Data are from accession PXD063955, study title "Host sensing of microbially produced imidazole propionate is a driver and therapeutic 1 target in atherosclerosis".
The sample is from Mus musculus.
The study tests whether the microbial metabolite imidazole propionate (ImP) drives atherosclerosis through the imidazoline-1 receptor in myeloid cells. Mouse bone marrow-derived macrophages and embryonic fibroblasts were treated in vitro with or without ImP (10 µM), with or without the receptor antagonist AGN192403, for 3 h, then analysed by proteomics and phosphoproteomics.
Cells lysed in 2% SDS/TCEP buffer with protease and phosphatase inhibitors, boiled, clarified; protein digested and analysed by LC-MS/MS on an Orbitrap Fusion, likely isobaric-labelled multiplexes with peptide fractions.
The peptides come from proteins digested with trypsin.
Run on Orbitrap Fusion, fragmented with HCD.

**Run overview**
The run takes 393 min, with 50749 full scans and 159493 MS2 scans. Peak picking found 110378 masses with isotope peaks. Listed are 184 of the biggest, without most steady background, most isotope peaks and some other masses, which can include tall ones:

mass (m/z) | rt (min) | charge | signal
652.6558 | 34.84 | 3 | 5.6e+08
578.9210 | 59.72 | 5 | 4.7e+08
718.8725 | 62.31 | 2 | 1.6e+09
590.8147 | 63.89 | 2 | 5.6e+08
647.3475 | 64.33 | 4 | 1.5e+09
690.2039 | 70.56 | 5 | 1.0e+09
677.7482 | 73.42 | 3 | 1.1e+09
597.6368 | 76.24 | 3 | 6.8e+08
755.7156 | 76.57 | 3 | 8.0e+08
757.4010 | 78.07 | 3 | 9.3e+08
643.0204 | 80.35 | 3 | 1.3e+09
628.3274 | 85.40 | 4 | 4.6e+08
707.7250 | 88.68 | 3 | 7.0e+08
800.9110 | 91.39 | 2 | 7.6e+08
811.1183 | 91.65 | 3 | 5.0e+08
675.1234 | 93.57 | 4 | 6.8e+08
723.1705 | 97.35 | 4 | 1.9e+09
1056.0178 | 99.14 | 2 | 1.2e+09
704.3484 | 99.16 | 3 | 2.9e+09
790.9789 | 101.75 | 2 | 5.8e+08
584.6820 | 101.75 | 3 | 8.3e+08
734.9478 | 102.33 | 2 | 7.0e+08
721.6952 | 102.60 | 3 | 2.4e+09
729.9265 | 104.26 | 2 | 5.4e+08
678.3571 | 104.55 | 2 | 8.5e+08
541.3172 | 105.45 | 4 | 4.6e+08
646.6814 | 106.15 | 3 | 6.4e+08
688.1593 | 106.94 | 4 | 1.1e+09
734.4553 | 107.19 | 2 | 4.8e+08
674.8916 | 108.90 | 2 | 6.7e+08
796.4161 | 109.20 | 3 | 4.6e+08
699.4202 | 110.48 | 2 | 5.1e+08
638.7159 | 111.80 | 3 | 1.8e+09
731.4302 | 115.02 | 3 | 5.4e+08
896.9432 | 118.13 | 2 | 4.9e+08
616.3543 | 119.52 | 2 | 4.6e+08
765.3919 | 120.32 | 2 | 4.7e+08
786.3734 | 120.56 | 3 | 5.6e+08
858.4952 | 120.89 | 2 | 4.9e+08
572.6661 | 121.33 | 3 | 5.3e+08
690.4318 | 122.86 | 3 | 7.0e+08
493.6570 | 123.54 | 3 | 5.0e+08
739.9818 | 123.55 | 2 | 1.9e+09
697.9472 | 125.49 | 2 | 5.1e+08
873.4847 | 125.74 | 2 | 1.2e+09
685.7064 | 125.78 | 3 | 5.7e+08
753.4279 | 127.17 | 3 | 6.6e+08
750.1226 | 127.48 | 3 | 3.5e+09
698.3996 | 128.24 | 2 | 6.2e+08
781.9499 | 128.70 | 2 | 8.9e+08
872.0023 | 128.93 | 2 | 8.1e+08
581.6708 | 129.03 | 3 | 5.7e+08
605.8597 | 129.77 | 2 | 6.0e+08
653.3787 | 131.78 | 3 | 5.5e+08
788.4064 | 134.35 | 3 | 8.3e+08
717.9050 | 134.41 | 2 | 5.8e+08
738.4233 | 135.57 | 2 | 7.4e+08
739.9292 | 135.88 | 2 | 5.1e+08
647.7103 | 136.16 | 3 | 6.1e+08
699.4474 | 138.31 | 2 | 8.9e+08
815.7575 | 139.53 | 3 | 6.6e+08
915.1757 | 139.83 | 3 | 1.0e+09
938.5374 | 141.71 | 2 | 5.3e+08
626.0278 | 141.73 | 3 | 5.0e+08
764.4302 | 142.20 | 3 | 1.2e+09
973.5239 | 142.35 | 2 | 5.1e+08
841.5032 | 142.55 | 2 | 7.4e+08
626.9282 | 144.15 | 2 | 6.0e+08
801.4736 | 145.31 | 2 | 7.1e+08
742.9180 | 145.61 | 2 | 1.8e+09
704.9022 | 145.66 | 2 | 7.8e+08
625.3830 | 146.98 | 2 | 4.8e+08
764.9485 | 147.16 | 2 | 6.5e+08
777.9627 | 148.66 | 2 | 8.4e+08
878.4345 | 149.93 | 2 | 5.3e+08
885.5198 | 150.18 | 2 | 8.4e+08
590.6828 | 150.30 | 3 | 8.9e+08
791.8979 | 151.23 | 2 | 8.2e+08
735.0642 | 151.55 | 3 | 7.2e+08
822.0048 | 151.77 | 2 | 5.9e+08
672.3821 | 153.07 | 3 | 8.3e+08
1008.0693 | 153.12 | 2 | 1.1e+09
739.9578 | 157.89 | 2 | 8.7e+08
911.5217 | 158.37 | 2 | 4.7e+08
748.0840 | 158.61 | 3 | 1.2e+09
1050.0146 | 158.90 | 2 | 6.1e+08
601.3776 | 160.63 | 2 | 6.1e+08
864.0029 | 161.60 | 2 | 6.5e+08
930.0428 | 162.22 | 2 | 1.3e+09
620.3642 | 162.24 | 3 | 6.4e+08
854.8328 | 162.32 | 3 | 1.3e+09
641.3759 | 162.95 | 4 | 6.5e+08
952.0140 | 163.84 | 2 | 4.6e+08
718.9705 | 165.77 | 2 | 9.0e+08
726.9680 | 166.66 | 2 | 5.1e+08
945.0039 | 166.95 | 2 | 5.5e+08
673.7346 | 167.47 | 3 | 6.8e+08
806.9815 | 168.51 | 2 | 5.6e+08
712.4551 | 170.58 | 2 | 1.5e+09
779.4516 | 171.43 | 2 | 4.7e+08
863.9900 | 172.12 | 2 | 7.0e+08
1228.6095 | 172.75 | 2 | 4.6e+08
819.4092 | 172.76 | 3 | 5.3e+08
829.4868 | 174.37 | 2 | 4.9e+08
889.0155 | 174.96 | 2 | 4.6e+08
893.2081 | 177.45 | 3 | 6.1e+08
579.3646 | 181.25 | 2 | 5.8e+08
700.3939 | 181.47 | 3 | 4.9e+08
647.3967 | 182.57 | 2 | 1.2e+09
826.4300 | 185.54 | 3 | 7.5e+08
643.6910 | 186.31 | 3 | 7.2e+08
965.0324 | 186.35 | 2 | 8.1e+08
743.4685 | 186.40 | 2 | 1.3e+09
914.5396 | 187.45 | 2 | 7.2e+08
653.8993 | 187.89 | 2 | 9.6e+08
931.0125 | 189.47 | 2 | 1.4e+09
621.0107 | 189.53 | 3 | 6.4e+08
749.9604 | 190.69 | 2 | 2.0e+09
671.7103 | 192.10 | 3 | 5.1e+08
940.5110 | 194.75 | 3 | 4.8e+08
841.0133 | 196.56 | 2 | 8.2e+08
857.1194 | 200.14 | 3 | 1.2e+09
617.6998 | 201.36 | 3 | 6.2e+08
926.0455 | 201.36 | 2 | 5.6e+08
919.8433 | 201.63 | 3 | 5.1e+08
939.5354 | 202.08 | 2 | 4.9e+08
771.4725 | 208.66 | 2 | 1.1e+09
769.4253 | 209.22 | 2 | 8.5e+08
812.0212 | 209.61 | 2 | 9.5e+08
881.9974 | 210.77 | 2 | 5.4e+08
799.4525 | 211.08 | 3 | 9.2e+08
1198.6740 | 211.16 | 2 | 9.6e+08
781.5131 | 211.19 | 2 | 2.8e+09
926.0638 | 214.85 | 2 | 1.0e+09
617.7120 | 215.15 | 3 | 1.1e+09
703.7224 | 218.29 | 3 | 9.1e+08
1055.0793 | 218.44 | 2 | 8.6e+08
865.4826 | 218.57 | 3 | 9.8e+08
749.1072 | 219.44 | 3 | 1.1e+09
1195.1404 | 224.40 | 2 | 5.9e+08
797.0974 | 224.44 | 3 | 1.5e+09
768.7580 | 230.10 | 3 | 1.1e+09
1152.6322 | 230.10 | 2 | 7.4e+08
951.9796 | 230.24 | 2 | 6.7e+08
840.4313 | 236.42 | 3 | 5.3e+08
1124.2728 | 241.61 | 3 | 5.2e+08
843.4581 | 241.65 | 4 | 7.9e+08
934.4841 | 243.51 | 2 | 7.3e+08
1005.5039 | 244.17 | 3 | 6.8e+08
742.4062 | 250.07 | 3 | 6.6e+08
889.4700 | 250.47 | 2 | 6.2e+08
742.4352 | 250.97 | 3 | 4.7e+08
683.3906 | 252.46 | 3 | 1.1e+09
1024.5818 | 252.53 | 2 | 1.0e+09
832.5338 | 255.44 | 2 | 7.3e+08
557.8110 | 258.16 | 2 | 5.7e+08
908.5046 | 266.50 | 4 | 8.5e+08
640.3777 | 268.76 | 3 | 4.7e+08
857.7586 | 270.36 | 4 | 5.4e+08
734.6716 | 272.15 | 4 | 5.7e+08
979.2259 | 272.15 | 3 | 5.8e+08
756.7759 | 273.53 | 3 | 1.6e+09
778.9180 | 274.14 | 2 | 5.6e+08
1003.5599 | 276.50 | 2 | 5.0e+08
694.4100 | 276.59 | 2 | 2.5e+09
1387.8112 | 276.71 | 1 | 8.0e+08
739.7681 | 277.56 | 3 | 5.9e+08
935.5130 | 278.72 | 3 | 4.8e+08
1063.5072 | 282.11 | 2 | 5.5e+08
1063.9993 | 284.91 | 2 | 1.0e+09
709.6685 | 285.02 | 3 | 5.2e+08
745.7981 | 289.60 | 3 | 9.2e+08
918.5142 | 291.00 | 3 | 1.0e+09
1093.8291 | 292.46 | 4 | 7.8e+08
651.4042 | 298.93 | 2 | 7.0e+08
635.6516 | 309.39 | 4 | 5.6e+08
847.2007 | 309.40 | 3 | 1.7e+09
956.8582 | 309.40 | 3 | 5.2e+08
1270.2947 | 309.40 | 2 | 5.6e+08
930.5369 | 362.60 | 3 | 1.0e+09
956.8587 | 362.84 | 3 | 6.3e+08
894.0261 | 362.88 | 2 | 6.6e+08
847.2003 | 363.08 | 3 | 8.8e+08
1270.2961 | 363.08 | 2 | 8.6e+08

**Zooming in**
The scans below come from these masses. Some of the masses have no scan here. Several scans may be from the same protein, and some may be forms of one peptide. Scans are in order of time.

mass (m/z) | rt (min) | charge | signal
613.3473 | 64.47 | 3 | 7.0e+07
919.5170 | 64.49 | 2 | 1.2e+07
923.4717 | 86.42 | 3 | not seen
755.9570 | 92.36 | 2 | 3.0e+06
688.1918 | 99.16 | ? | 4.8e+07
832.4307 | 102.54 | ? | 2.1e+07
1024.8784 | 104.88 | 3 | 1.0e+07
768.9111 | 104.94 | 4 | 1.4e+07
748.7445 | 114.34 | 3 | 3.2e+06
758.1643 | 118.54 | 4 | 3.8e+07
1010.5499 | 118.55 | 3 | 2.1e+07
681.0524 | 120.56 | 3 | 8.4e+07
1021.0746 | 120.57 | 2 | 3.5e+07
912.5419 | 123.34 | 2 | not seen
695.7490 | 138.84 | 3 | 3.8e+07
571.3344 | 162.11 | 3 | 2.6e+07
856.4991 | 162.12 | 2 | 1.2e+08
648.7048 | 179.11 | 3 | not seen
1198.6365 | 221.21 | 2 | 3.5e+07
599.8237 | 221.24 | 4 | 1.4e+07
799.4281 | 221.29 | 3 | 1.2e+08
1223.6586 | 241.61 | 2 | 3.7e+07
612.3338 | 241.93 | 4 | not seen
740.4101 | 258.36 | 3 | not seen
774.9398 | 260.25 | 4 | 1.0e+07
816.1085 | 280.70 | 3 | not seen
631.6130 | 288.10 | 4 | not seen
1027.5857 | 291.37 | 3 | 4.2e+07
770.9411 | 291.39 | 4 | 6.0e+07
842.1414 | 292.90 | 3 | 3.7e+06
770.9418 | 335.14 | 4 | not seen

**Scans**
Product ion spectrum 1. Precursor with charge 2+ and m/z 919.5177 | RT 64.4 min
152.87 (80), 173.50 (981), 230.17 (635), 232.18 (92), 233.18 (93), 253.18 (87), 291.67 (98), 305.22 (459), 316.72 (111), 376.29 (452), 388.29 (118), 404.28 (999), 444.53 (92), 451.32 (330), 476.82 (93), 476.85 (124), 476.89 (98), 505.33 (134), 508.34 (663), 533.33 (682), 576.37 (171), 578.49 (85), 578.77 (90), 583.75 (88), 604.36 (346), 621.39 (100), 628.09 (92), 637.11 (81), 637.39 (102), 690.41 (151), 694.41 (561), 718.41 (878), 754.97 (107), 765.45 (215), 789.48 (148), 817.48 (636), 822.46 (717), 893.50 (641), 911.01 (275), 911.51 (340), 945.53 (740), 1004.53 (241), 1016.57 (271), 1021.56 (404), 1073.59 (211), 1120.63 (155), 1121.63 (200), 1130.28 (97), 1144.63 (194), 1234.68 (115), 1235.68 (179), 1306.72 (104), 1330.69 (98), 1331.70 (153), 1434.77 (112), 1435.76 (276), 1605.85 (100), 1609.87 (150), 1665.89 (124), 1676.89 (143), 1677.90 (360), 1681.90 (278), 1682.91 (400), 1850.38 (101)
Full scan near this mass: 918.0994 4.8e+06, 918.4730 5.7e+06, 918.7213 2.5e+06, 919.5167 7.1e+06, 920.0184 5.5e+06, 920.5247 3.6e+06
Matched peaks: 451.32 y1; 508.34 y2; 637.39 y3; 694.41 y4; 765.45 y5; 822.46 y6; 893.50 y7; 1021.56 y8; 1120.63 y9; 1234.68 y10; 404.28 b1; 533.33 b2; 604.36 b3; 718.41 b4; 817.48 b5; 945.53 b6; 1016.57 b7; 1073.59 b8; 1144.63 b9; 1330.69 b11; 1004.53 y8-NH3; 376.29 a1; 505.33 a2; 576.37 a3; 690.41 a4; 789.48 a5; 911.01 precursor-NH3(2+); 305.22 cleaved tag; 911.51 precursor-NH3(2+) 13C; 1121.63 y9 13C; 1331.70 b11 13C
Likeliest peptide: (tmtpro)-VEANVQAGAGEGK(tmtpro) (high, 99%)
From: AHNAK nucleoprotein (Ahnak, E9Q616)

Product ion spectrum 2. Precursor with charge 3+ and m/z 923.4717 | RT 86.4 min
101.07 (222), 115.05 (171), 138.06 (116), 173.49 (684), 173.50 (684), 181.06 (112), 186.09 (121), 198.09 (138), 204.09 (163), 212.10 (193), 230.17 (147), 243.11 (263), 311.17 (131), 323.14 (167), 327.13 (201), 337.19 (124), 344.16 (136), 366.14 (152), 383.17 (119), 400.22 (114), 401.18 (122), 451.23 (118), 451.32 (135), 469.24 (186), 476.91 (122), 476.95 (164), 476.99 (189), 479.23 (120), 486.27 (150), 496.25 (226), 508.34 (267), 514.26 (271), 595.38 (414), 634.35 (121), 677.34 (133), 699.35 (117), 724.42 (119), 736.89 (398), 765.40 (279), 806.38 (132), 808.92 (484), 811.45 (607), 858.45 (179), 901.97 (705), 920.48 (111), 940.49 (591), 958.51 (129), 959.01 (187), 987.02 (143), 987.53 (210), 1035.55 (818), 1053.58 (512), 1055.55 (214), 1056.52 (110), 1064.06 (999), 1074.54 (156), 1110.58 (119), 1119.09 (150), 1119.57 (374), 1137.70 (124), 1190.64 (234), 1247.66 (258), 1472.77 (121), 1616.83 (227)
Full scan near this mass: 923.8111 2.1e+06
Matched peaks: 451.32 y1; 508.34 y2; 595.38 y3; 724.42 y4; 811.45 y5; 940.49 y6; 1053.58 y7; 1190.64 y8; 1247.66 y9; 1472.77 y11; 736.89 y11(2+); 765.40 y12(2+); 1616.83 y13; 808.92 y13(2+); 858.45 y14(2+); 901.97 y15(2+); 958.51 y16(2+); 987.02 y17(2+); 1035.55 y18(2+); 1064.06 y19(2+); 115.05 b2; 243.11 b3; 344.16 b4; 401.18 b5; 514.26 b6; 699.35 b8; 1055.55 y19-NH3(2+); 1119.09 y20-H2O(2+); 1119.57 y20-NH3(2+); 327.13 b4-NH3; 383.17 b5-H2O; 496.25 b6-H2O; 486.27 a6; 186.09 internal GQ; 212.10 internal GPG; 400.22 internal QTGL; 101.07 immonium Q; 959.01 y16(2+) 13C; 987.53 y17(2+) 13C
Likeliest peptide: GGQTGLQGPGLSVSGPQGHLESESGK(tmtpro) (high, 99%)
From: AHNAK nucleoprotein (Ahnak, E9Q616)

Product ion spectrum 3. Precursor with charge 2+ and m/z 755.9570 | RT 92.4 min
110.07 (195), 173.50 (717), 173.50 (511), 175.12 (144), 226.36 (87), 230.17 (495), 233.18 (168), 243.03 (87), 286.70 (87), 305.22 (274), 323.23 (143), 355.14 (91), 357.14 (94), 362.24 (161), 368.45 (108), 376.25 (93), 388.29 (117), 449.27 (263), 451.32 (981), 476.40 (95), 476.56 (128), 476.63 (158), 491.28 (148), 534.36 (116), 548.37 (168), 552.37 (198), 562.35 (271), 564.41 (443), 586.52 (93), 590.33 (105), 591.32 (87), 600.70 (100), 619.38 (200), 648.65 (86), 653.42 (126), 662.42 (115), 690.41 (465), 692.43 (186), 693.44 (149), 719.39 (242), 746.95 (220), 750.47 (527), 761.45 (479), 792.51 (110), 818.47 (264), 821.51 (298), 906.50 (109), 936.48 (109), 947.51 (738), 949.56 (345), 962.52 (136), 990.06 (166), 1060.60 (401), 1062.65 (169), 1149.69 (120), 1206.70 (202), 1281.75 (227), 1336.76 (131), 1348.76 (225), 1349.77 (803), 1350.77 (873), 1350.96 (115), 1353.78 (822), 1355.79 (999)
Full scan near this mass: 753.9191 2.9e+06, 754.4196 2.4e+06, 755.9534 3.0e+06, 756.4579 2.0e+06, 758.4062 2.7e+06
Matched peaks: 451.32 y1; 564.41 y2; 750.47 y4; 821.51 y5; 949.56 y7; 1062.65 y8; 1149.69 y9; 362.24 b1; 449.27 b2; 562.35 b3; 619.38 b4; 690.41 b5; 761.45 b6; 818.47 b7; 947.51 b8; 1060.60 b9; 534.36 a3; 662.42 a5; 746.95 precursor-H2O(2+); 305.22 cleaved tag
Likeliest peptide: (tmtpro)-GSLGAAGELK(tmtpro) (high, 99%)
From: AHNAK nucleoprotein (Ahnak, E9Q616)

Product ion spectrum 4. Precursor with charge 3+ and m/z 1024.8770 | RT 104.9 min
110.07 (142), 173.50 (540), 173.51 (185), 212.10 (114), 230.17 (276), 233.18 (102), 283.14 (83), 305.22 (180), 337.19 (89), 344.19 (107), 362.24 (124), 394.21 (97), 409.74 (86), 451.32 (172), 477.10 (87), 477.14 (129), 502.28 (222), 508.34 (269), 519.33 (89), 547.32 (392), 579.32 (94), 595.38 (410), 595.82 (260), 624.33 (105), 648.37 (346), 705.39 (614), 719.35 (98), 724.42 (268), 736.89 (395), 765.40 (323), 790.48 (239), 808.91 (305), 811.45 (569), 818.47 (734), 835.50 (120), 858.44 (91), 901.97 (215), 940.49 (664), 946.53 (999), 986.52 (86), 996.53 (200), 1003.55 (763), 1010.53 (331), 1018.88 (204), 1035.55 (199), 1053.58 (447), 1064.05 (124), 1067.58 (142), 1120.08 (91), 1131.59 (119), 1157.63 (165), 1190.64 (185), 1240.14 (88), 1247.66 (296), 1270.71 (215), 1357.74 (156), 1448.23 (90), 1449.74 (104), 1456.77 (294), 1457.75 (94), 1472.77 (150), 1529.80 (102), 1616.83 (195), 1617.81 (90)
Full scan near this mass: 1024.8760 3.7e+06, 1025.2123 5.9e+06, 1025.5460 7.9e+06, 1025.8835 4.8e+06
Compared with scan 2, the neutral mass is about 304.22 Da heavier. The peaks in common include scan 2's y11(2+), y12(2+), y13, y13(2+), y14(2+), y15(2+), y18(2+) and y19(2+). Moved by the same mass: scan 2's b3 to 547.32, b4 to 648.37, b5 to 705.39, b6 to 818.47, b8 to 1003.55.
Matched peaks: 451.32 y1; 508.34 y2; 595.38 y3; 724.42 y4; 811.45 y5; 940.49 y6; 1053.58 y7; 1190.64 y8; 595.82 y8(2+); 1247.66 y9; 624.33 y9(2+); 1472.77 y11; 736.89 y11(2+); 1529.80 y12; 765.40 y12(2+); 1616.83 y13; 808.91 y13(2+); 858.44 y14(2+); 901.97 y15(2+); 1035.55 y18(2+); 1064.05 y19(2+); 362.24 b1; 547.32 b3; 648.37 b4; 705.39 b5; 818.47 b6; 946.53 b7; 1003.55 b8; 1157.63 b10; 1270.71 b11; 1357.74 b12; 1010.53 b19(2+); 1131.59 b21(2+); 986.52 b8-NH3; 519.33 a3; 790.48 a6; 1018.88 precursor-H2O(3+); 212.10 internal GPG; 283.14 internal QGP; 110.07 immonium H; 305.22 cleaved tag
Likeliest peptide: (tmtpro)-GGQTGLQGPGLSVSGPQGHLESESGK(tmtpro) (high, 99%)
From: AHNAK nucleoprotein (Ahnak, E9Q616)

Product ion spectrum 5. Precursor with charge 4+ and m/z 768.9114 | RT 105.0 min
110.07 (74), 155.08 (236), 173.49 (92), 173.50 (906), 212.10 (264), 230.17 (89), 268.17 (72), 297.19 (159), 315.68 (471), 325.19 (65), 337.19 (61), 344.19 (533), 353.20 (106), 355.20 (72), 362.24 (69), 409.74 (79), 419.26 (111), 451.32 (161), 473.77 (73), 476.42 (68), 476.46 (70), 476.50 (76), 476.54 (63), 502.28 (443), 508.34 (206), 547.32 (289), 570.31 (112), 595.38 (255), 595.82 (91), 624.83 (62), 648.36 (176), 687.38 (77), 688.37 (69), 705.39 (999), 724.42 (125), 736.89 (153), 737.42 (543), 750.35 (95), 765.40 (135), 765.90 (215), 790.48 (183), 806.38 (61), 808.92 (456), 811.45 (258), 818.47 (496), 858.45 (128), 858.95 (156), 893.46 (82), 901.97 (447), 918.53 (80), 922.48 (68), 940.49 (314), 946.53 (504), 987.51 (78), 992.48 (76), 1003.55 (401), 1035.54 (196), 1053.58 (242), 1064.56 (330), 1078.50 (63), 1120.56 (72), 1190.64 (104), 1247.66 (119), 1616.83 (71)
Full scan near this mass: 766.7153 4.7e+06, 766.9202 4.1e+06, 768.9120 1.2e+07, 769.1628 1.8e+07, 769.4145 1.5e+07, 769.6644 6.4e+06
Same neutral mass as scan 4, at another charge and at about the same time. Recurring here: scan 4's y9, y11(2+), y12(2+), y13, y13(2+), y14(2+), y15(2+) and y18(2+).
Matched peaks: 451.32 y1; 508.34 y2; 595.38 y3; 724.42 y4; 811.45 y5; 940.49 y6; 1053.58 y7; 1190.64 y8; 595.82 y8(2+); 1247.66 y9; 688.37 y10(2+); 736.89 y11(2+); 765.40 y12(2+); 1616.83 y13; 808.92 y13(2+); 858.45 y14(2+); 901.97 y15(2+); 1035.54 y18(2+); 362.24 b1; 419.26 b2; 547.32 b3; 648.36 b4; 705.39 b5; 818.47 b6; 946.53 b7; 1003.55 b8; 922.48 y6-H2O; 893.46 y15-NH3(2+); 687.38 b5-H2O; 790.48 a6; 918.53 a7; 155.08 internal GP; 212.10 internal GPG; 268.17 internal PGL; 325.19 internal GPGL; 355.20 internal PGLS; 110.07 immonium H; 765.90 y12(2+) 13C; 858.95 y14(2+) 13C
Likeliest peptide: (tmtpro)-GGQTGLQGPGLSVSGPQGHLESESGK(tmtpro) (high, 99%)
From: AHNAK nucleoprotein (Ahnak, E9Q616)

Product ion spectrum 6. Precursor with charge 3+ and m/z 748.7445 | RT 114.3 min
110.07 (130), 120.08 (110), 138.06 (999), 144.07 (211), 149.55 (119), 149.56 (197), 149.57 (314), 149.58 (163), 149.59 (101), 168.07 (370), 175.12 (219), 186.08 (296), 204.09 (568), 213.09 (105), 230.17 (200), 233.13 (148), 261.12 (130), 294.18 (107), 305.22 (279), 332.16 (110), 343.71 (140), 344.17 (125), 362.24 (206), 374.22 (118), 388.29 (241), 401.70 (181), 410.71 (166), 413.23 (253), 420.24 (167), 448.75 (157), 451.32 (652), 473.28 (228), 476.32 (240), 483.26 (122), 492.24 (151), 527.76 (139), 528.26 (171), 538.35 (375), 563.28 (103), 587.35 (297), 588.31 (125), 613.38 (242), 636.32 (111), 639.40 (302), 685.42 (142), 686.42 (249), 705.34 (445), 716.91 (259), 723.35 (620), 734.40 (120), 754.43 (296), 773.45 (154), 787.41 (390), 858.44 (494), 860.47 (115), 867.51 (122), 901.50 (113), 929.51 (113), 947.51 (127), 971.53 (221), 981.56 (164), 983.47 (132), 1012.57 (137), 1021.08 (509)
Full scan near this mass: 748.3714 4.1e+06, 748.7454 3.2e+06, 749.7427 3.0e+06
Matched peaks: 451.32 y1; 538.35 y2; 639.40 y3; 754.43 y4; 867.51 y5; 981.56 y6; 362.24 b1; 587.35 b3; 686.42 b4; 773.45 b5; 947.51 b7; 929.51 b7-H2O; 138.06 HexNAc fragment oxonium; 144.07 HexNAc fragment oxonium; 168.07 HexNAc-2H2O oxonium; 186.08 HexNAc-H2O oxonium; 204.09 HexNAc oxonium; 1021.08 Y0(2+); 305.22 cleaved tag
Likeliest peptide: (tmtpro)-GPQVSSSLNLDTSK(tmtpro) and O-linked sugar of composition HexNAc1 (+203.079 Da), position not fixed by the fragments (fairly high, 90%)
From: AHNAK nucleoprotein (Ahnak, E9Q616)

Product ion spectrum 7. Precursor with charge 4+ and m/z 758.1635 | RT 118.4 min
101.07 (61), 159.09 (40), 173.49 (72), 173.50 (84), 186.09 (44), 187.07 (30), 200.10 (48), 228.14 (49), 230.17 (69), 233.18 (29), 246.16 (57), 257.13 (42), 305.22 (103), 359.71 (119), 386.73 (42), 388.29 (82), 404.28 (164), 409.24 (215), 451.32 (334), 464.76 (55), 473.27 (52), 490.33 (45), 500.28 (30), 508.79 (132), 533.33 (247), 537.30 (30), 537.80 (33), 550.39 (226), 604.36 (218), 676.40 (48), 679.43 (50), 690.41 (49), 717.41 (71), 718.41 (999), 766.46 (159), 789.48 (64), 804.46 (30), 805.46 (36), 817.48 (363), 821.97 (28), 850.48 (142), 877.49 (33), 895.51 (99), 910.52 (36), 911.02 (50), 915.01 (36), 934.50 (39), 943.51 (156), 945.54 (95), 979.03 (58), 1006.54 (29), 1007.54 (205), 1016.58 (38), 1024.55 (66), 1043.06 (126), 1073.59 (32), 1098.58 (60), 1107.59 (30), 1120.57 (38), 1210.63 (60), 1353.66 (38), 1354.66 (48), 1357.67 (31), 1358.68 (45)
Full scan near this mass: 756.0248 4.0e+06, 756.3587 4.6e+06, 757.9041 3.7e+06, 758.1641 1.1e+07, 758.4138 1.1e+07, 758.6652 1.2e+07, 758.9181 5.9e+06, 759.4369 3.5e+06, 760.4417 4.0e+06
Relative to scan 1, the neutral mass is about 1191.60 Da heavier. The peaks in common include that scan's b2, b3, b4, b5, b6, b7, b8 and y1.
Matched peaks: 451.32 y1; 550.39 y2; 679.43 y3; 766.46 y4; 895.51 y5; 1024.55 y6; 1210.63 y7; 821.97 y8(2+); 850.48 y9(2+); 915.01 y10(2+); 943.51 y11(2+); 979.03 y12(2+); 1007.54 y13(2+); 1043.06 y14(2+); 404.28 b1; 533.33 b2; 604.36 b3; 718.41 b4; 817.48 b5; 945.54 b6; 1016.58 b7; 1073.59 b8; 910.52 b13(2+); 877.49 y5-H2O; 1006.54 y6-H2O; 934.50 y11-H2O(2+); 1098.58 y15-NH3(2+); 690.41 a4; 789.48 a5; 186.09 internal AN; 187.07 internal GE; 200.10 internal QA; 228.14 internal VQ; 257.13 internal QAG; 490.33 internal GK(tmtpro); 676.40 internal GEGK(tmtpro); 805.46 internal EGK(tmtpro)W; 101.07 immonium Q; 159.09 immonium W; 305.22 cleaved tag; 911.02 b13(2+) 13C
Likeliest peptide: (tmtpro)-VEANVQAGAGEGK(tmtpro)WEESEVK(tmtpro) (high, 99%)
From: AHNAK nucleoprotein (Ahnak, E9Q616)

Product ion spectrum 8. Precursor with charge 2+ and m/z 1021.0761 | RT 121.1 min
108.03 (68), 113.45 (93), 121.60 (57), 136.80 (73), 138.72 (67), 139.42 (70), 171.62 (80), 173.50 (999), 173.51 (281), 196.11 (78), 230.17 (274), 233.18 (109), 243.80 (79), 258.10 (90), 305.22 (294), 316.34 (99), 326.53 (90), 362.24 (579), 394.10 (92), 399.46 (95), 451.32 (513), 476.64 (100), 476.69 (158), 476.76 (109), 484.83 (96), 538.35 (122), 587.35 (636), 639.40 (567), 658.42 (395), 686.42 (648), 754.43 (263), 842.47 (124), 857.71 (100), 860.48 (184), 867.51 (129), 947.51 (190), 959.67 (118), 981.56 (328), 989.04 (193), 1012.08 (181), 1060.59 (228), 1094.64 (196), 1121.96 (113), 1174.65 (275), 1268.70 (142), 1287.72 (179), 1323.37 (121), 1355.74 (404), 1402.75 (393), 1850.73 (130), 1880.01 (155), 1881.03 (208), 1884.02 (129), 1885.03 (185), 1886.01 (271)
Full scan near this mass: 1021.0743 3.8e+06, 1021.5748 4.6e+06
Matched peaks: 451.32 y1; 538.35 y2; 639.40 y3; 754.43 y4; 867.51 y5; 981.56 y6; 1094.64 y7; 1268.70 y9; 1355.74 y10; 362.24 b1; 587.35 b3; 686.42 b4; 860.48 b6; 947.51 b7; 1060.59 b8; 1174.65 b9; 1287.72 b10; 1402.75 b11; 842.47 b6-H2O; 658.42 a4; 1012.08 precursor-H2O(2+); 305.22 cleaved tag
Likeliest peptide: (tmtpro)-GPQVSSSLNLDTSK(tmtpro) (high, 99%)
From: AHNAK nucleoprotein (Ahnak, E9Q616)

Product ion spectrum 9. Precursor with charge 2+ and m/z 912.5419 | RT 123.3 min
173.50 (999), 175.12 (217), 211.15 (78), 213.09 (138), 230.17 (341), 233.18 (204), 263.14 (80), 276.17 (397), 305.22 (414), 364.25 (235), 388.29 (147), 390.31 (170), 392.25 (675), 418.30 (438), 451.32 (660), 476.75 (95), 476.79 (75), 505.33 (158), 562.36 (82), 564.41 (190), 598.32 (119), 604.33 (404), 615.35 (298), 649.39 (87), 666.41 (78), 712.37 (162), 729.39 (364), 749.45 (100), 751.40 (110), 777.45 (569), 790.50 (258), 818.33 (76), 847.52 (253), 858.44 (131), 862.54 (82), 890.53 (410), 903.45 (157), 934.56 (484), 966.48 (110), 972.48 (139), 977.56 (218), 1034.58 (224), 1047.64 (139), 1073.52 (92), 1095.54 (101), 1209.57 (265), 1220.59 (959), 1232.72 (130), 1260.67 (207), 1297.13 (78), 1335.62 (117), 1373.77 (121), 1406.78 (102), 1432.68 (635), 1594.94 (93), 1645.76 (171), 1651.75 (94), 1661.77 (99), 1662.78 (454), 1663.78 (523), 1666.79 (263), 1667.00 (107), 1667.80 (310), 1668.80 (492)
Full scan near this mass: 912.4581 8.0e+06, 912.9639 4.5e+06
Matched peaks: 451.32 y1; 564.41 y2; 790.50 y4; 847.52 y5; 934.56 y6; 1047.64 y7; 1232.72 y9; 1406.78 y11; 418.30 b1; 505.33 b2; 649.39 b4; 777.45 b5; 890.53 b6; 977.56 b7; 1034.58 b8; 1260.67 b10; 1373.77 b11; 390.31 a1; 749.45 a5; 862.54 a6; 305.22 cleaved tag
Likeliest peptide: (tmtpro)-LSSGQISGPEIK(tmtpro) (high, 99%)
From: AHNAK nucleoprotein (Ahnak, E9Q616)
Probable second peptide in the scan: (tmtpro)-SPDFTNENPLETR/2 at m/z 912.46, with 175.12 y1; 276.17 y2; 604.33 b3; 615.35 y5; 729.39 y6; 751.40 b4; 858.44 y7; 966.48 b6; 972.48 y8; 1073.52 y9; 1209.57 b8; 1220.59 y10; 1335.62 y11; 1432.68 y12

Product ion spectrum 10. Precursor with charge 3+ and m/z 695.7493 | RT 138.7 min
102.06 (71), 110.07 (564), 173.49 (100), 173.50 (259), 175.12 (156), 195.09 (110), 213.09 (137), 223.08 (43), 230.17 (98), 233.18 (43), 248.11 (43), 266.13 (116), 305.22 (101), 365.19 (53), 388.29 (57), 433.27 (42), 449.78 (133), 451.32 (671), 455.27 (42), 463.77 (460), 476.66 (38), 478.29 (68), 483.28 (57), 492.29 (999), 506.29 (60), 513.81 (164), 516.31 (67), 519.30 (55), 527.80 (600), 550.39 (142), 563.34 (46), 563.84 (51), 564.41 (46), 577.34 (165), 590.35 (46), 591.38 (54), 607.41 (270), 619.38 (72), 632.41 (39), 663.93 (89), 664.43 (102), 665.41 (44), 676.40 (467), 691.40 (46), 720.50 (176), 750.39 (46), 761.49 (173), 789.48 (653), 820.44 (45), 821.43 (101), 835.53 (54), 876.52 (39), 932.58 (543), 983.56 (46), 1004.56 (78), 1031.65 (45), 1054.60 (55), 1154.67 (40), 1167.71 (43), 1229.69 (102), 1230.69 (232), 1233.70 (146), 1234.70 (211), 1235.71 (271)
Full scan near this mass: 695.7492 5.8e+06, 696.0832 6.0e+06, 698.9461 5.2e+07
Matched peaks: 451.32 y1; 550.39 y2; 607.41 y3; 720.50 y4; 835.53 y5; 932.58 y6; 1031.65 y7; 506.29 b3; 619.38 b4; 676.40 b5; 789.48 b6; 463.77 b7(2+); 983.56 b8; 492.29 b8(2+); 1054.60 b9; 527.80 b9(2+); 577.34 b10(2+); 483.28 b8-H2O(2+); 591.38 a4; 761.49 a6; 195.09 internal HG; 213.09 internal PD; 266.13 internal HGA; 365.19 internal GLHG; 110.07 immonium H; 305.22 cleaved tag
Likeliest peptide: (tmtpro)-GSGLGLHGAVPDIGVK(tmtpro) (high, 99%)
From: AHNAK nucleoprotein (Ahnak, E9Q616)

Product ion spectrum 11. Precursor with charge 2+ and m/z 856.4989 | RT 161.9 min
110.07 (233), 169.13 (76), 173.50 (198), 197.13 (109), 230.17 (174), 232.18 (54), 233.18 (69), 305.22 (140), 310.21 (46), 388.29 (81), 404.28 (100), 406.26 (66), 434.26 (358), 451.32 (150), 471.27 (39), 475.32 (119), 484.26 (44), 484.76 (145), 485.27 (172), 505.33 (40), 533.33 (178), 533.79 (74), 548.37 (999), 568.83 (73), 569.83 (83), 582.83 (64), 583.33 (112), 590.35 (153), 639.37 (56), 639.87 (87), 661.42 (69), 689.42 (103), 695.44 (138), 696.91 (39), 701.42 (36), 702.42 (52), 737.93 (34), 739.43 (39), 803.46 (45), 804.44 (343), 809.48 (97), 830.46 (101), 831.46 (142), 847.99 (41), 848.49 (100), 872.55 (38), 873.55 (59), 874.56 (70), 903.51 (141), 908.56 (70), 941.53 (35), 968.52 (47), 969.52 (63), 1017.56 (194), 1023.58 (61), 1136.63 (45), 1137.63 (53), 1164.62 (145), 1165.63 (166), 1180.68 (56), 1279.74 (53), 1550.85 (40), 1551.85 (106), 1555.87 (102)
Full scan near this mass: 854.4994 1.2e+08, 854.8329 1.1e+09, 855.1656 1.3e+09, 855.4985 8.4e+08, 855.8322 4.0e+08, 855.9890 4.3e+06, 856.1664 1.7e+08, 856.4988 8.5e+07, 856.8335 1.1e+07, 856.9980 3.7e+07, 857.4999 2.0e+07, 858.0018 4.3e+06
Matched peaks: 451.32 y1; 548.37 y2; 695.44 y3; 809.48 y4; 908.56 y5; 1023.58 y6; 639.87 y9(2+); 434.26 b1; 533.33 b2; 590.35 b3; 689.42 b4; 804.44 b5; 903.51 b6; 1017.56 b7; 1164.62 b8; 406.26 a1; 505.33 a2; 661.42 a4; 1136.63 a8; 847.99 precursor-NH3(2+); 305.22 cleaved tag; 1137.63 a8 13C; 1165.63 b8 13C
Likeliest peptide: (tmtpro)-EVGVDVNFPK(tmtpro) (high, 99%)
From: AHNAK nucleoprotein (Ahnak, E9Q616)

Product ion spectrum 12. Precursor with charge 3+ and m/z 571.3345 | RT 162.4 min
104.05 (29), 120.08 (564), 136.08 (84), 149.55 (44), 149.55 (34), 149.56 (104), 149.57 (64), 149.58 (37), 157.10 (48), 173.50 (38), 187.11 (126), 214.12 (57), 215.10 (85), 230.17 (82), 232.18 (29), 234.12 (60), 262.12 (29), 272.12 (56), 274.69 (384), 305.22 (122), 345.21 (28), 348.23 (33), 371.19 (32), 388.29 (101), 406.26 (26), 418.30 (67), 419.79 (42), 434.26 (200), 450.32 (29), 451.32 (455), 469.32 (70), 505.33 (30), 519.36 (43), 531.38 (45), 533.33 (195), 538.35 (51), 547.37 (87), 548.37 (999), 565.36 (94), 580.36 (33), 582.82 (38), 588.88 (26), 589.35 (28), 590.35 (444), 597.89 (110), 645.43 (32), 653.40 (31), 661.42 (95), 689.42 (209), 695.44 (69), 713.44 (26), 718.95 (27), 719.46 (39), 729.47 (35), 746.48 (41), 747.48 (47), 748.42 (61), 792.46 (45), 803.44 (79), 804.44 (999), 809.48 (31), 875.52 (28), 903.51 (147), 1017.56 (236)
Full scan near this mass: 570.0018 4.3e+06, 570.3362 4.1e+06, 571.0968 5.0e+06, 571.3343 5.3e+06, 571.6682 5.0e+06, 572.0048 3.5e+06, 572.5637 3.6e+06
The same neutral mass as scan 11, in a different charge state and at about the same time. Recurring here: scan 11's b4, b5, b6, b7, y1, y2, y3 and y4.
Matched peaks: 451.32 y1; 548.37 y2; 274.69 y2(2+); 695.44 y3; 348.23 y3(2+); 809.48 y4; 434.26 b1; 533.33 b2; 590.35 b3; 689.42 b4; 804.44 b5; 903.51 b6; 1017.56 b7; 792.46 y4-NH3; 406.26 a1; 505.33 a2; 661.42 a4; 875.52 a6; 157.10 internal VG; 187.11 internal VD-CO; 214.12 internal VN; 215.10 internal VD; 234.12 internal NF-CO; 262.12 internal NF; 272.12 internal GVD; 371.19 internal VGVD; 120.08 immonium F; 305.22 cleaved tag
Likeliest peptide: (tmtpro)-EVGVDVNFPK(tmtpro) (high, 99%)
From: AHNAK nucleoprotein (Ahnak, E9Q616)

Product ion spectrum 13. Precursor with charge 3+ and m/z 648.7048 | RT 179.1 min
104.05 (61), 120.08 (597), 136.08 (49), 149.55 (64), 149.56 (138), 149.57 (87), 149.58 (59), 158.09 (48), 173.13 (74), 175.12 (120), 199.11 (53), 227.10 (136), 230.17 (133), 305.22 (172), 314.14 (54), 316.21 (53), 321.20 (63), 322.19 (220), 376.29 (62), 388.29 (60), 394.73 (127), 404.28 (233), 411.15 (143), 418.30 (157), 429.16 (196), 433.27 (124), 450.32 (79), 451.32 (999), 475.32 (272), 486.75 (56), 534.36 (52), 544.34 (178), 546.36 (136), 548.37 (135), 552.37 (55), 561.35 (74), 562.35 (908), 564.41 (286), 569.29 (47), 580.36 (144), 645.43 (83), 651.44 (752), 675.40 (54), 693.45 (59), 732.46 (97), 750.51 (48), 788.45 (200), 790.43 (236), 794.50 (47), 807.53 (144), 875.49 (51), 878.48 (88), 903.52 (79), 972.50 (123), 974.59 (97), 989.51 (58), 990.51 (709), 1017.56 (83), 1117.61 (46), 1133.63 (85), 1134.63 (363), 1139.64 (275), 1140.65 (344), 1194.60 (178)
Matched peaks: 451.32 y1; 564.41 y2; 651.44 y3; 750.51 y4; 807.53 y5; 404.28 b1; 475.32 b2; 562.35 b3; 788.45 b5; 875.49 b6; 990.51 b7; 1194.60 b9; 544.34 b3-H2O; 972.50 b7-H2O; 376.29 a1; 534.36 a3; 199.11 internal PE-CO; 227.10 internal PE; 314.14 internal SPE; 429.16 internal PESD; 120.08 immonium F; 305.22 cleaved tag
Likeliest peptide: (tmtpro)-VASPESDFGVSLK(tmtpro) (high, 99%)
From: AHNAK nucleoprotein (Ahnak, E9Q616)

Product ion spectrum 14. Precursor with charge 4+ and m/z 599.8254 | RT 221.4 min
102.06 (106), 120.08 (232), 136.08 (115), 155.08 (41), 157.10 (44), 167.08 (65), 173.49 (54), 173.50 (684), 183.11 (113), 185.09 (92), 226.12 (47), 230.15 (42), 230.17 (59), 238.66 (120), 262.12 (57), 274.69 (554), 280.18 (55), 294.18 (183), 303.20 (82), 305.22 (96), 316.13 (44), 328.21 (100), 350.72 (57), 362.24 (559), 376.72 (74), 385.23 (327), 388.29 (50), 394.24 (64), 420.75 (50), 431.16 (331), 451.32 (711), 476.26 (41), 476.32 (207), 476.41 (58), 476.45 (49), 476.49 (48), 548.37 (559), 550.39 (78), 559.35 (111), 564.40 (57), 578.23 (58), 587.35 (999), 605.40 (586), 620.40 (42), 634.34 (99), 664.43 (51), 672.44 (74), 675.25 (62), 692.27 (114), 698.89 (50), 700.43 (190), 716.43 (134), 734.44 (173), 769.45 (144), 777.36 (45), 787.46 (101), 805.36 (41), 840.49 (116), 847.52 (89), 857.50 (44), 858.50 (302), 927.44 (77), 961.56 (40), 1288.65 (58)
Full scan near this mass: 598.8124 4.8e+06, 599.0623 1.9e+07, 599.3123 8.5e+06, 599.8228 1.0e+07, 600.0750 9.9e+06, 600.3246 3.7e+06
Matched peaks: 451.32 y1; 548.37 y2; 274.69 y2(2+); 605.40 y3; 303.20 y3(2+); 734.44 y4; 847.52 y5; 961.56 y6; 362.24 b1; 587.35 b3; 700.43 b4; 787.46 b5; 858.50 b6; 1288.65 b10; 716.43 y4-H2O; 769.45 b5-H2O; 840.49 b6-H2O; 559.35 a3; 672.44 a4; 155.08 internal GP; 157.10 internal PS-CO; 167.08 internal PS-H2O; 185.09 internal PS; 226.12 internal PQ; 262.12 internal FN; 316.13 internal PSM; 431.16 internal PSMD; 578.23 internal PSMDF; 692.27 internal PSMDFN; 102.06 immonium E; 120.08 immonium F; 305.22 cleaved tag
Likeliest peptide: (tmtpro)-GPQISAPSMDFNLEGPK(tmtpro) (high, 99%)
From: AHNAK nucleoprotein (Ahnak, E9Q616)

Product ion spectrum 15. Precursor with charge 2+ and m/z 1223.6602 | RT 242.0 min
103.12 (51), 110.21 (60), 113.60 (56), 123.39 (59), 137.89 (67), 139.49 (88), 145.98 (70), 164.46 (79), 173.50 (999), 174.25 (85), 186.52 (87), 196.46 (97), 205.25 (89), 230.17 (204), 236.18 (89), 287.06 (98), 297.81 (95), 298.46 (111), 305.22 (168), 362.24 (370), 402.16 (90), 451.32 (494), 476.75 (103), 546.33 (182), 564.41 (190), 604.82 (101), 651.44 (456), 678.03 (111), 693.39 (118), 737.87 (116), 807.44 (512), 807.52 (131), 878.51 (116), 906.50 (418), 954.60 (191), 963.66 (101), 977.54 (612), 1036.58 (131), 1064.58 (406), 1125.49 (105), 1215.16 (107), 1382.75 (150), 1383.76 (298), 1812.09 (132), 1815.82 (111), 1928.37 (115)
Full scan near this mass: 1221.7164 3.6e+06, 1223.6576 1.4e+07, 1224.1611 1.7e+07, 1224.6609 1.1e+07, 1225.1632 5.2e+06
Relative to scan 13, the neutral mass is about 502.21 Da heavier. Recurring here: that scan's y1, y2 and y3. Moved by the same mass: scan 13's b1 to 906.50 (b6 here), b2 to 977.54 (b7 here), b3 to 1064.58 (b8 here).
Matched peaks: 451.32 y1; 564.41 y2; 651.44 y3; 954.60 y6; 1382.75 y10; 362.24 b1; 546.33 b3; 693.39 b4; 807.44 b5; 906.50 b6; 977.54 b7; 1064.58 b8; 878.51 a6; 1036.58 a8; 1215.16 precursor-NH3(2+); 305.22 cleaved tag
Likeliest peptide: (tmtpro)-GPSFNVASPESDFGVSLK(tmtpro) (high, 99%)
From: AHNAK nucleoprotein (Ahnak, E9Q616)

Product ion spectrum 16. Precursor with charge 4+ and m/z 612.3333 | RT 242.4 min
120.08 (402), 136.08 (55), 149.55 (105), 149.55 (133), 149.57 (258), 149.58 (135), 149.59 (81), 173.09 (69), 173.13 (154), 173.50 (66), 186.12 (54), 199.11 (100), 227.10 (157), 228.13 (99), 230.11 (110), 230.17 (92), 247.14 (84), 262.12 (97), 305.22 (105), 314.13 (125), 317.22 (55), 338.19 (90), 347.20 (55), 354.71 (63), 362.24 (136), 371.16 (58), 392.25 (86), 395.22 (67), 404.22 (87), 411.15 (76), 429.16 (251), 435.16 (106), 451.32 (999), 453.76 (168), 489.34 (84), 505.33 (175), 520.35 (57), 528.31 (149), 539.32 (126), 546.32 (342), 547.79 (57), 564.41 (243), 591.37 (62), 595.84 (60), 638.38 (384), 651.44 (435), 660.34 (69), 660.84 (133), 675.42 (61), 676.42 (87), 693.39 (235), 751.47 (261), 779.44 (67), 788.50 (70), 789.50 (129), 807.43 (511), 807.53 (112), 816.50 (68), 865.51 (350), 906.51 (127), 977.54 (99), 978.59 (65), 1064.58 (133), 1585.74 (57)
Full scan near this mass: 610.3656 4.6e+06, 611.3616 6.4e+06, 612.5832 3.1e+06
Same neutral mass as scan 15, in a different charge state and at about the same time. Recurring here: that scan's b4, b5, b6, b7, b8, y1, y2 and y3.
Matched peaks: 451.32 y1; 564.41 y2; 651.44 y3; 807.53 y5; 362.24 b1; 546.32 b3; 693.39 b4; 807.43 b5; 906.51 b6; 977.54 b7; 1064.58 b8; 317.22 y3-H2O(2+); 528.31 b3-H2O; 779.44 a5; 199.11 internal PE-CO; 227.10 internal PE; 262.12 internal FN; 314.13 internal SPE; 429.16 internal PESD; 120.08 immonium F; 305.22 cleaved tag
Likeliest peptide: (tmtpro)-GPSFNVASPESDFGVSLK(tmtpro) (high, 99%)
From: AHNAK nucleoprotein (Ahnak, E9Q616)

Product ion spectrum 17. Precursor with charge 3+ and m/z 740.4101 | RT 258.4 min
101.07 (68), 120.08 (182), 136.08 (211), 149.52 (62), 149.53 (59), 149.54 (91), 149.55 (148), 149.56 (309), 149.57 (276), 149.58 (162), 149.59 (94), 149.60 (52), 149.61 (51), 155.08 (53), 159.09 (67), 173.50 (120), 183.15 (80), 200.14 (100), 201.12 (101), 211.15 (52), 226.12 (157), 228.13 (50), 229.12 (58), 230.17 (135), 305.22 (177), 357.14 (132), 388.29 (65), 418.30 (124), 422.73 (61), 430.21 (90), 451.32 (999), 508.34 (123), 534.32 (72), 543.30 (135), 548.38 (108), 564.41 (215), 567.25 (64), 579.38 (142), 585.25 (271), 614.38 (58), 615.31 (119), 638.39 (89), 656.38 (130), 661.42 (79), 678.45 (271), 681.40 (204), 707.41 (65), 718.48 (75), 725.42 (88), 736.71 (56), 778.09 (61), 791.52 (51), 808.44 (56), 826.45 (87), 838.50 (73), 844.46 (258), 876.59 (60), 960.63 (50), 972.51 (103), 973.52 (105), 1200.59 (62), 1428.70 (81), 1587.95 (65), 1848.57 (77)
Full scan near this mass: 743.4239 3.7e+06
Matched peaks: 451.32 y1; 564.41 y2; 678.45 y3; 211.15 b2; 543.30 b5; 656.38 b6; 844.46 b8; 1200.59 b12; 1428.70 b14; 661.42 y3-NH3; 826.45 b8-H2O; 183.15 a2; 357.14 internal PGSD; 430.21 internal PQFG; 585.25 internal PGSDLD; 101.07 immonium Q; 120.08 immonium F; 305.22 cleaved tag
Likeliest peptide: LPQFGISTPGSDLDINIK(tmtpro) (high, 99%)
From: AHNAK nucleoprotein (Ahnak, E9Q616)

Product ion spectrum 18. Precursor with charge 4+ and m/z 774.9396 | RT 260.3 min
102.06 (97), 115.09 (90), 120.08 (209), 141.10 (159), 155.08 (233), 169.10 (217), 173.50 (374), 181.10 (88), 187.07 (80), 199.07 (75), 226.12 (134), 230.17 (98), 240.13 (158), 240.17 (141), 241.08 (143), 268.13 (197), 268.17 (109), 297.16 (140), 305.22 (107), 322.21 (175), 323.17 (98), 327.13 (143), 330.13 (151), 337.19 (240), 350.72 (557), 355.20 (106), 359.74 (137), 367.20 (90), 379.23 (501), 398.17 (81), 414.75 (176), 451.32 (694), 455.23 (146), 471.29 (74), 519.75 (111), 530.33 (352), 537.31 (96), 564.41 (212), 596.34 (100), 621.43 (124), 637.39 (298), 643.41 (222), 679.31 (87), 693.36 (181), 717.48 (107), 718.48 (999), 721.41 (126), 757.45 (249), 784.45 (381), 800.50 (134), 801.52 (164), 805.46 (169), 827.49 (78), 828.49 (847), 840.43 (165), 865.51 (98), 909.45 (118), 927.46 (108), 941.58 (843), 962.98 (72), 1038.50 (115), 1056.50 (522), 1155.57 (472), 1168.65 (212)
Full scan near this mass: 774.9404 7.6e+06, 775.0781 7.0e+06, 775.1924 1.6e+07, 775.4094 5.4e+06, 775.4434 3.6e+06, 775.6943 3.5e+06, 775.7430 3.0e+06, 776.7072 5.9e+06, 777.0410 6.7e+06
Matched peaks: 451.32 y1; 564.41 y2; 621.43 y3; 718.48 y4; 359.74 y4(2+); 865.51 y5; 530.33 b3; 643.41 b4; 757.45 b6; 828.49 b7; 941.58 b8; 801.52 y5-CH4SO; 800.50 a7; 268.17 internal LPG; 355.20 internal PGIS; 398.17 internal PEGN; 596.34 internal PGISIQ; 102.06 immonium E; 305.22 cleaved tag
Likeliest peptide: (tmtpro)-GPAIGGALPGISIQGPEGNLQM(ox)PGIK(tmtpro) (fairly high, 90%)
From: AHNAK nucleoprotein (Ahnak, E9Q616)
Probable second peptide in the scan: (tmtpro)-IDC(cam)FSEVPTSVFGEK(tmtpro)/3 at m/z 775.08, with 637.39 y3; 693.36 b3; 784.45 y4; 840.43 b4; 927.46 b5; 1056.50 b6; 1155.57 b7; 1168.65 y8

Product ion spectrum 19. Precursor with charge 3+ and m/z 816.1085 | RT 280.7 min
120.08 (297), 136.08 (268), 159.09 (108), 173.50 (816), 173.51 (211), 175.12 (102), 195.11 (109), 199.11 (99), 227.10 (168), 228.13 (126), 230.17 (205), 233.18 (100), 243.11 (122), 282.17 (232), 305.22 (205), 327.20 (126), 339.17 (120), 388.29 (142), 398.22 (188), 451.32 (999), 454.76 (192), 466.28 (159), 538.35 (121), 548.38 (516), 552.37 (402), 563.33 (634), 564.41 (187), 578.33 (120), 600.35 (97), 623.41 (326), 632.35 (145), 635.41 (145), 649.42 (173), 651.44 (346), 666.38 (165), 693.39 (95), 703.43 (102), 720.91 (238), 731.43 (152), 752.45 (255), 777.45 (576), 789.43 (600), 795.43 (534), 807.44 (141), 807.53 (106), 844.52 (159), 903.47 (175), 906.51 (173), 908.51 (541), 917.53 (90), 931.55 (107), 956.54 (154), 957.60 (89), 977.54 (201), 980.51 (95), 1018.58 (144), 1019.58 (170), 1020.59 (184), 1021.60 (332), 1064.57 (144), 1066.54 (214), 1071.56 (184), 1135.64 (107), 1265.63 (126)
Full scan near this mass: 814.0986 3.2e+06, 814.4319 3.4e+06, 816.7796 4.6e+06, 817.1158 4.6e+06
The same neutral mass as scan 16, at another charge, but 38 min later. Shared peaks include that scan's b5, b6, b7, b8, y1, y2, y3 and y5.
Matched peaks: 451.32 y1; 564.41 y2; 651.44 y3; 807.53 y5; 693.39 b4; 807.44 b5; 906.51 b6; 977.54 b7; 1064.57 b8; 789.43 b5-H2O; 120.08 immonium F; 305.22 cleaved tag
Likeliest peptide: (tmtpro)-GPSFNVASPESDFGVSLK(tmtpro) (high, 99%)
From: AHNAK nucleoprotein (Ahnak, E9Q616)
Probable second peptide in the scan: (tmtpro)-TM(ox)LELLNQLDGFEATK(tmtpro)/3 at m/z 816.45, with 552.37 y2; 623.41 y3; 666.38 b3; 752.45 y4; 795.43 b4; 908.51 b5; 956.54 y6; 1021.60 b6; 1071.56 y7; 1135.64 b7

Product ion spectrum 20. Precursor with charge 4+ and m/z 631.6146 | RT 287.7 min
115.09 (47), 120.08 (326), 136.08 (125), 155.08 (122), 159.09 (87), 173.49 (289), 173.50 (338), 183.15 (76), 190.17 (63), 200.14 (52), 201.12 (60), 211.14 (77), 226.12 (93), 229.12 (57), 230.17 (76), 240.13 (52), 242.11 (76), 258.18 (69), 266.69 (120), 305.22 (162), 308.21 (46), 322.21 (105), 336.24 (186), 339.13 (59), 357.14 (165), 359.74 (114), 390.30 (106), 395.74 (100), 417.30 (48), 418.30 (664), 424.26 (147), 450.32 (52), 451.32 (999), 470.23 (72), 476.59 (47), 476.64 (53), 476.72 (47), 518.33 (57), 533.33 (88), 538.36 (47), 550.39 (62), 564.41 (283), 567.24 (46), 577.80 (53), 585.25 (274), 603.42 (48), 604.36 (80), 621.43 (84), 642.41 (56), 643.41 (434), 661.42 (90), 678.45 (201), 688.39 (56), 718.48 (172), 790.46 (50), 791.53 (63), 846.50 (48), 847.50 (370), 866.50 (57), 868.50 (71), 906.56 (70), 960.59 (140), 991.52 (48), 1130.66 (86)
Compared with scan 17, the neutral mass is about 304.22 Da heavier. Shared peaks include scan 17's y1, y2 and y3. Shifted by that mass: scan 17's b5 to 847.50, b6 to 960.59.
Matched peaks: 451.32 y1; 564.41 y2; 678.45 y3; 791.53 y4; 906.56 y5; 688.39 y10(2+); 418.30 b1; 643.41 b3; 847.50 b5; 960.59 b6; 661.42 y3-NH3; 1130.66 b8-H2O; 390.30 a1; 155.08 internal PG; 201.12 internal IS; 226.12 internal PQ; 229.12 internal DL; 242.11 internal PGS; 357.14 internal PGSD; 470.23 internal PGSDL; 585.25 internal PGSDLD; 120.08 immonium F; 305.22 cleaved tag
Likeliest peptide: (tmtpro)-LPQFGISTPGSDLDINIK(tmtpro) (high, 99%)
From: AHNAK nucleoprotein (Ahnak, E9Q616)

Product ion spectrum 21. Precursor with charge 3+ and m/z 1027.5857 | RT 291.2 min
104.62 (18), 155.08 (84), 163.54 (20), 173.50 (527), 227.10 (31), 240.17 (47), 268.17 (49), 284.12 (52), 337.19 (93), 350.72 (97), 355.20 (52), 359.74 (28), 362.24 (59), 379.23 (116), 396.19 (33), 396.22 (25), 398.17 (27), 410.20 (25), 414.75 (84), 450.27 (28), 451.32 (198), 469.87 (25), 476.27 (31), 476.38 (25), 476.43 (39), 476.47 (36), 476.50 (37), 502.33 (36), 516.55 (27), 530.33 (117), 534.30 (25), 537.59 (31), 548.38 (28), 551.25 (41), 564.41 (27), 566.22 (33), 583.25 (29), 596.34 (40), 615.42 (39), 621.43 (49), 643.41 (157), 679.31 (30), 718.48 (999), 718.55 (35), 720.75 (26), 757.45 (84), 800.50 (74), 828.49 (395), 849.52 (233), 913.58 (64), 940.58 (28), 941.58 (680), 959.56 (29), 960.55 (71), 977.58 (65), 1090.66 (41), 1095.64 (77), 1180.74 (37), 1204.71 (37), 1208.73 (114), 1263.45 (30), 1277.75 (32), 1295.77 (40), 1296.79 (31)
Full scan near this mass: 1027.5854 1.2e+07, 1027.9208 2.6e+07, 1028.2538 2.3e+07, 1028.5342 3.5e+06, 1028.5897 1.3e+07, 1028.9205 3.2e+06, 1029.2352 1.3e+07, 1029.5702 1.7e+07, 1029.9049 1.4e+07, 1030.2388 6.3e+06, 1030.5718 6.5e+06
Relative to scan 18, this peptide measures about 15.99 Da lighter. Recurring here: scan 18's b6, b7, b8, y1, y2, y3, y4 and y4(2+). Moved by the same mass: scan 18's y5 to 849.52.
Matched peaks: 451.32 y1; 564.41 y2; 621.43 y3; 718.48 y4; 359.74 y4(2+); 849.52 y5; 977.58 y6; 1090.66 y7; 1204.71 y8; 362.24 b1; 530.33 b3; 643.41 b4; 757.45 b6; 828.49 b7; 941.58 b8; 1095.64 b10; 1208.73 b11; 1295.77 b12; 960.55 y6-NH3; 1277.75 b12-H2O; 502.33 a3; 615.42 a4; 800.50 a7; 913.58 a8; 1180.74 a11; 155.08 internal PG; 227.10 internal PE; 268.17 internal LPG; 284.12 internal GPE; 355.20 internal PGIS; 398.17 internal PEGN; 596.34 internal PGISIQ
Likeliest peptide: (tmtpro)-GPAIGGALPGISIQGPEGNLQMPGIK(tmtpro) (high, 99%)
From: AHNAK nucleoprotein (Ahnak, E9Q616)

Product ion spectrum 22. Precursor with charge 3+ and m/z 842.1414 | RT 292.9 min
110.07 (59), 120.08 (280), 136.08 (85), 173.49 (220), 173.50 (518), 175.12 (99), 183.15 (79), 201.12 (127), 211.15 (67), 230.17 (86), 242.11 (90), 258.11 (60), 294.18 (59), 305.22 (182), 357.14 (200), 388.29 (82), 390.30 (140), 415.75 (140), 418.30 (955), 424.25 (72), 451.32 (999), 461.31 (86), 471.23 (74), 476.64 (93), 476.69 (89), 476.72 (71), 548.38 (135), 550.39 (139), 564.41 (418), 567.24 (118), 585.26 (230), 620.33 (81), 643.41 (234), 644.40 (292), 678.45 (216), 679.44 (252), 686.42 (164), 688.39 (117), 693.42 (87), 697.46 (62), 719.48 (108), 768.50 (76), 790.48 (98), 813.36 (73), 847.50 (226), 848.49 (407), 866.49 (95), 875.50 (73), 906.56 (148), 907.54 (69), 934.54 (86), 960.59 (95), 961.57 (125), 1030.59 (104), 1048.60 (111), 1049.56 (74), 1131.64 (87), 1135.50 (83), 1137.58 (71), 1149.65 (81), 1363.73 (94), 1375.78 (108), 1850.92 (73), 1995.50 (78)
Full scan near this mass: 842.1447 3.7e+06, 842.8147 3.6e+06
Matched peaks: 451.32 y1; 564.41 y2; 678.45 y3; 906.56 y5; 1375.78 y10; 688.39 y10(2+); 418.30 b1; 644.40 b3; 848.49 b5; 961.57 b6; 1048.60 b7; 1149.65 b8; 1030.59 b7-H2O; 1131.64 b8-H2O; 390.30 a1; 201.12 internal IS; 242.11 internal PGS; 357.14 internal PGSD; 585.26 internal PGSDLD; 120.08 immonium F; 305.22 cleaved tag
Likeliest peptide: (tmtpro)-LPQ(deam)FGISTPGSDLDINIK(tmtpro) (very low, 30%) or none of these (medium, 70%)
From: AHNAK nucleoprotein (Ahnak, E9Q616), if the peptide is right

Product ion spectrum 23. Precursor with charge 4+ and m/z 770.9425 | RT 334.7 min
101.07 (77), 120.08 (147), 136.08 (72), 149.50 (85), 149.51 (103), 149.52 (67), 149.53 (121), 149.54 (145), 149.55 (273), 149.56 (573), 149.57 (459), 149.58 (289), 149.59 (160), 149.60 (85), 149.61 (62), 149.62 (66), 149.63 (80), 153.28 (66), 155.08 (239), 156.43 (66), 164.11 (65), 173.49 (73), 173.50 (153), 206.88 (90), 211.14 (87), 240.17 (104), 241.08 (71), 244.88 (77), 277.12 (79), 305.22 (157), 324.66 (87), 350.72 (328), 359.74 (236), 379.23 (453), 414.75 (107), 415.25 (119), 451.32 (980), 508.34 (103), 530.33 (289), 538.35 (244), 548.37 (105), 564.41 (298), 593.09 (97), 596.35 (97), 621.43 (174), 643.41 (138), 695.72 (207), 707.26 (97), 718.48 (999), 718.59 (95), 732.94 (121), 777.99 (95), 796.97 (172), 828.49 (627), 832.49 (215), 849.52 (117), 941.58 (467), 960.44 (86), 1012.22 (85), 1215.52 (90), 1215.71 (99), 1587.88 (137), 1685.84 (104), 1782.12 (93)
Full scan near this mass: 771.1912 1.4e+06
The same neutral mass as scan 21, at another charge, but 44 min later. Shared peaks include that scan's b7, b8, y1, y2, y3, y4, y4(2+) and y5.
Matched peaks: 451.32 y1; 564.41 y2; 621.43 y3; 718.48 y4; 359.74 y4(2+); 849.52 y5; 530.33 b3; 643.41 b4; 828.49 b7; 941.58 b8; 596.35 internal PGISIQ; 101.07 immonium Q; 305.22 cleaved tag
Likeliest peptide: (tmtpro)-GPAIGGALPGISIQGPEGNLQMPGIK(tmtpro) (fairly high, 90%)
From: AHNAK nucleoprotein (Ahnak, E9Q616)

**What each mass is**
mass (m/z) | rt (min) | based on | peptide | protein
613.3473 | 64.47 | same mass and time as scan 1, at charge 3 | (tmtpro)-VEANVQAGAGEGK(tmtpro) | Ahnak
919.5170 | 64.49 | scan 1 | (tmtpro)-VEANVQAGAGEGK(tmtpro) | Ahnak
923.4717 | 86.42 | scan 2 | GGQTGLQGPGLSVSGPQGHLESESGK(tmtpro) | Ahnak
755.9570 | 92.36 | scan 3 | (tmtpro)-GSLGAAGELK(tmtpro) | Ahnak
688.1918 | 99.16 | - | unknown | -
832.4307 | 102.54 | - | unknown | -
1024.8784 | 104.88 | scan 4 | (tmtpro)-GGQTGLQGPGLSVSGPQGHLESESGK(tmtpro) | Ahnak
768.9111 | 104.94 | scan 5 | (tmtpro)-GGQTGLQGPGLSVSGPQGHLESESGK(tmtpro) | Ahnak
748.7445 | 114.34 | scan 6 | (tmtpro)-GPQVSSSLNLDTSK(tmtpro) with O-linked sugar of composition HexNAc1 (+203.079 Da) (unlocalised) | Ahnak
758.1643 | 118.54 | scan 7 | (tmtpro)-VEANVQAGAGEGK(tmtpro)WEESEVK(tmtpro) | Ahnak
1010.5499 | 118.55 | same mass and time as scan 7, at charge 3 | (tmtpro)-VEANVQAGAGEGK(tmtpro)WEESEVK(tmtpro) | Ahnak
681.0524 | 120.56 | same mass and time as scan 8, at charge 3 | (tmtpro)-GPQVSSSLNLDTSK(tmtpro) | Ahnak
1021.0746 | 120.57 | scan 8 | (tmtpro)-GPQVSSSLNLDTSK(tmtpro) | Ahnak
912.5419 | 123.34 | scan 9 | (tmtpro)-LSSGQISGPEIK(tmtpro) | Ahnak
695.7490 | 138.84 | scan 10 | (tmtpro)-GSGLGLHGAVPDIGVK(tmtpro) | Ahnak
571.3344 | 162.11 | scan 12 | (tmtpro)-EVGVDVNFPK(tmtpro) | Ahnak
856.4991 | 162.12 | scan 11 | (tmtpro)-EVGVDVNFPK(tmtpro) | Ahnak
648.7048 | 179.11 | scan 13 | (tmtpro)-VASPESDFGVSLK(tmtpro) | Ahnak
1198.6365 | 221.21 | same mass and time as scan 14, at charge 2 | (tmtpro)-GPQISAPSMDFNLEGPK(tmtpro) | Ahnak
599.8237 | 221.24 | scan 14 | (tmtpro)-GPQISAPSMDFNLEGPK(tmtpro) | Ahnak
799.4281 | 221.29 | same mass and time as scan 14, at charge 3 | (tmtpro)-GPQISAPSMDFNLEGPK(tmtpro) | Ahnak
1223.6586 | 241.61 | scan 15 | (tmtpro)-GPSFNVASPESDFGVSLK(tmtpro) | Ahnak
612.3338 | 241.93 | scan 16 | (tmtpro)-GPSFNVASPESDFGVSLK(tmtpro) | Ahnak
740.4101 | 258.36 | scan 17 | LPQFGISTPGSDLDINIK(tmtpro) | Ahnak
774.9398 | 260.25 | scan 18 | (tmtpro)-GPAIGGALPGISIQGPEGNLQM(ox)PGIK(tmtpro) | Ahnak
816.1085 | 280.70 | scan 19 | (tmtpro)-GPSFNVASPESDFGVSLK(tmtpro) | Ahnak
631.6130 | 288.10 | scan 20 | (tmtpro)-LPQFGISTPGSDLDINIK(tmtpro) | Ahnak
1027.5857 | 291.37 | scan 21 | (tmtpro)-GPAIGGALPGISIQGPEGNLQMPGIK(tmtpro) | Ahnak
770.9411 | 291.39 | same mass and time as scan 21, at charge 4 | (tmtpro)-GPAIGGALPGISIQGPEGNLQMPGIK(tmtpro) | Ahnak
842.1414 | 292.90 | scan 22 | (tmtpro)-LPQ(deam)FGISTPGSDLDINIK(tmtpro) (only a guess) | Ahnak, if the peptide is right
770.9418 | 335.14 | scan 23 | (tmtpro)-GPAIGGALPGISIQGPEGNLQMPGIK(tmtpro) | Ahnak

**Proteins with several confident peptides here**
- Scans 1, 2, 3, 4, 5, 6, 7, 8, 9, 10, 11, 12, 13, 14, 15, 16, 17, 18, 19, 20, 21 and 23: 13 peptides of AHNAK nucleoprotein (Ahnak, E9Q616). These scans cover residues 5188-5205, 5224-5240, 5243-5278, 5286-5297, 5302-5335, 5372-5385, 5403-5428 and 5450-5479 of its 5656 residues. Scan 22 may belong here too.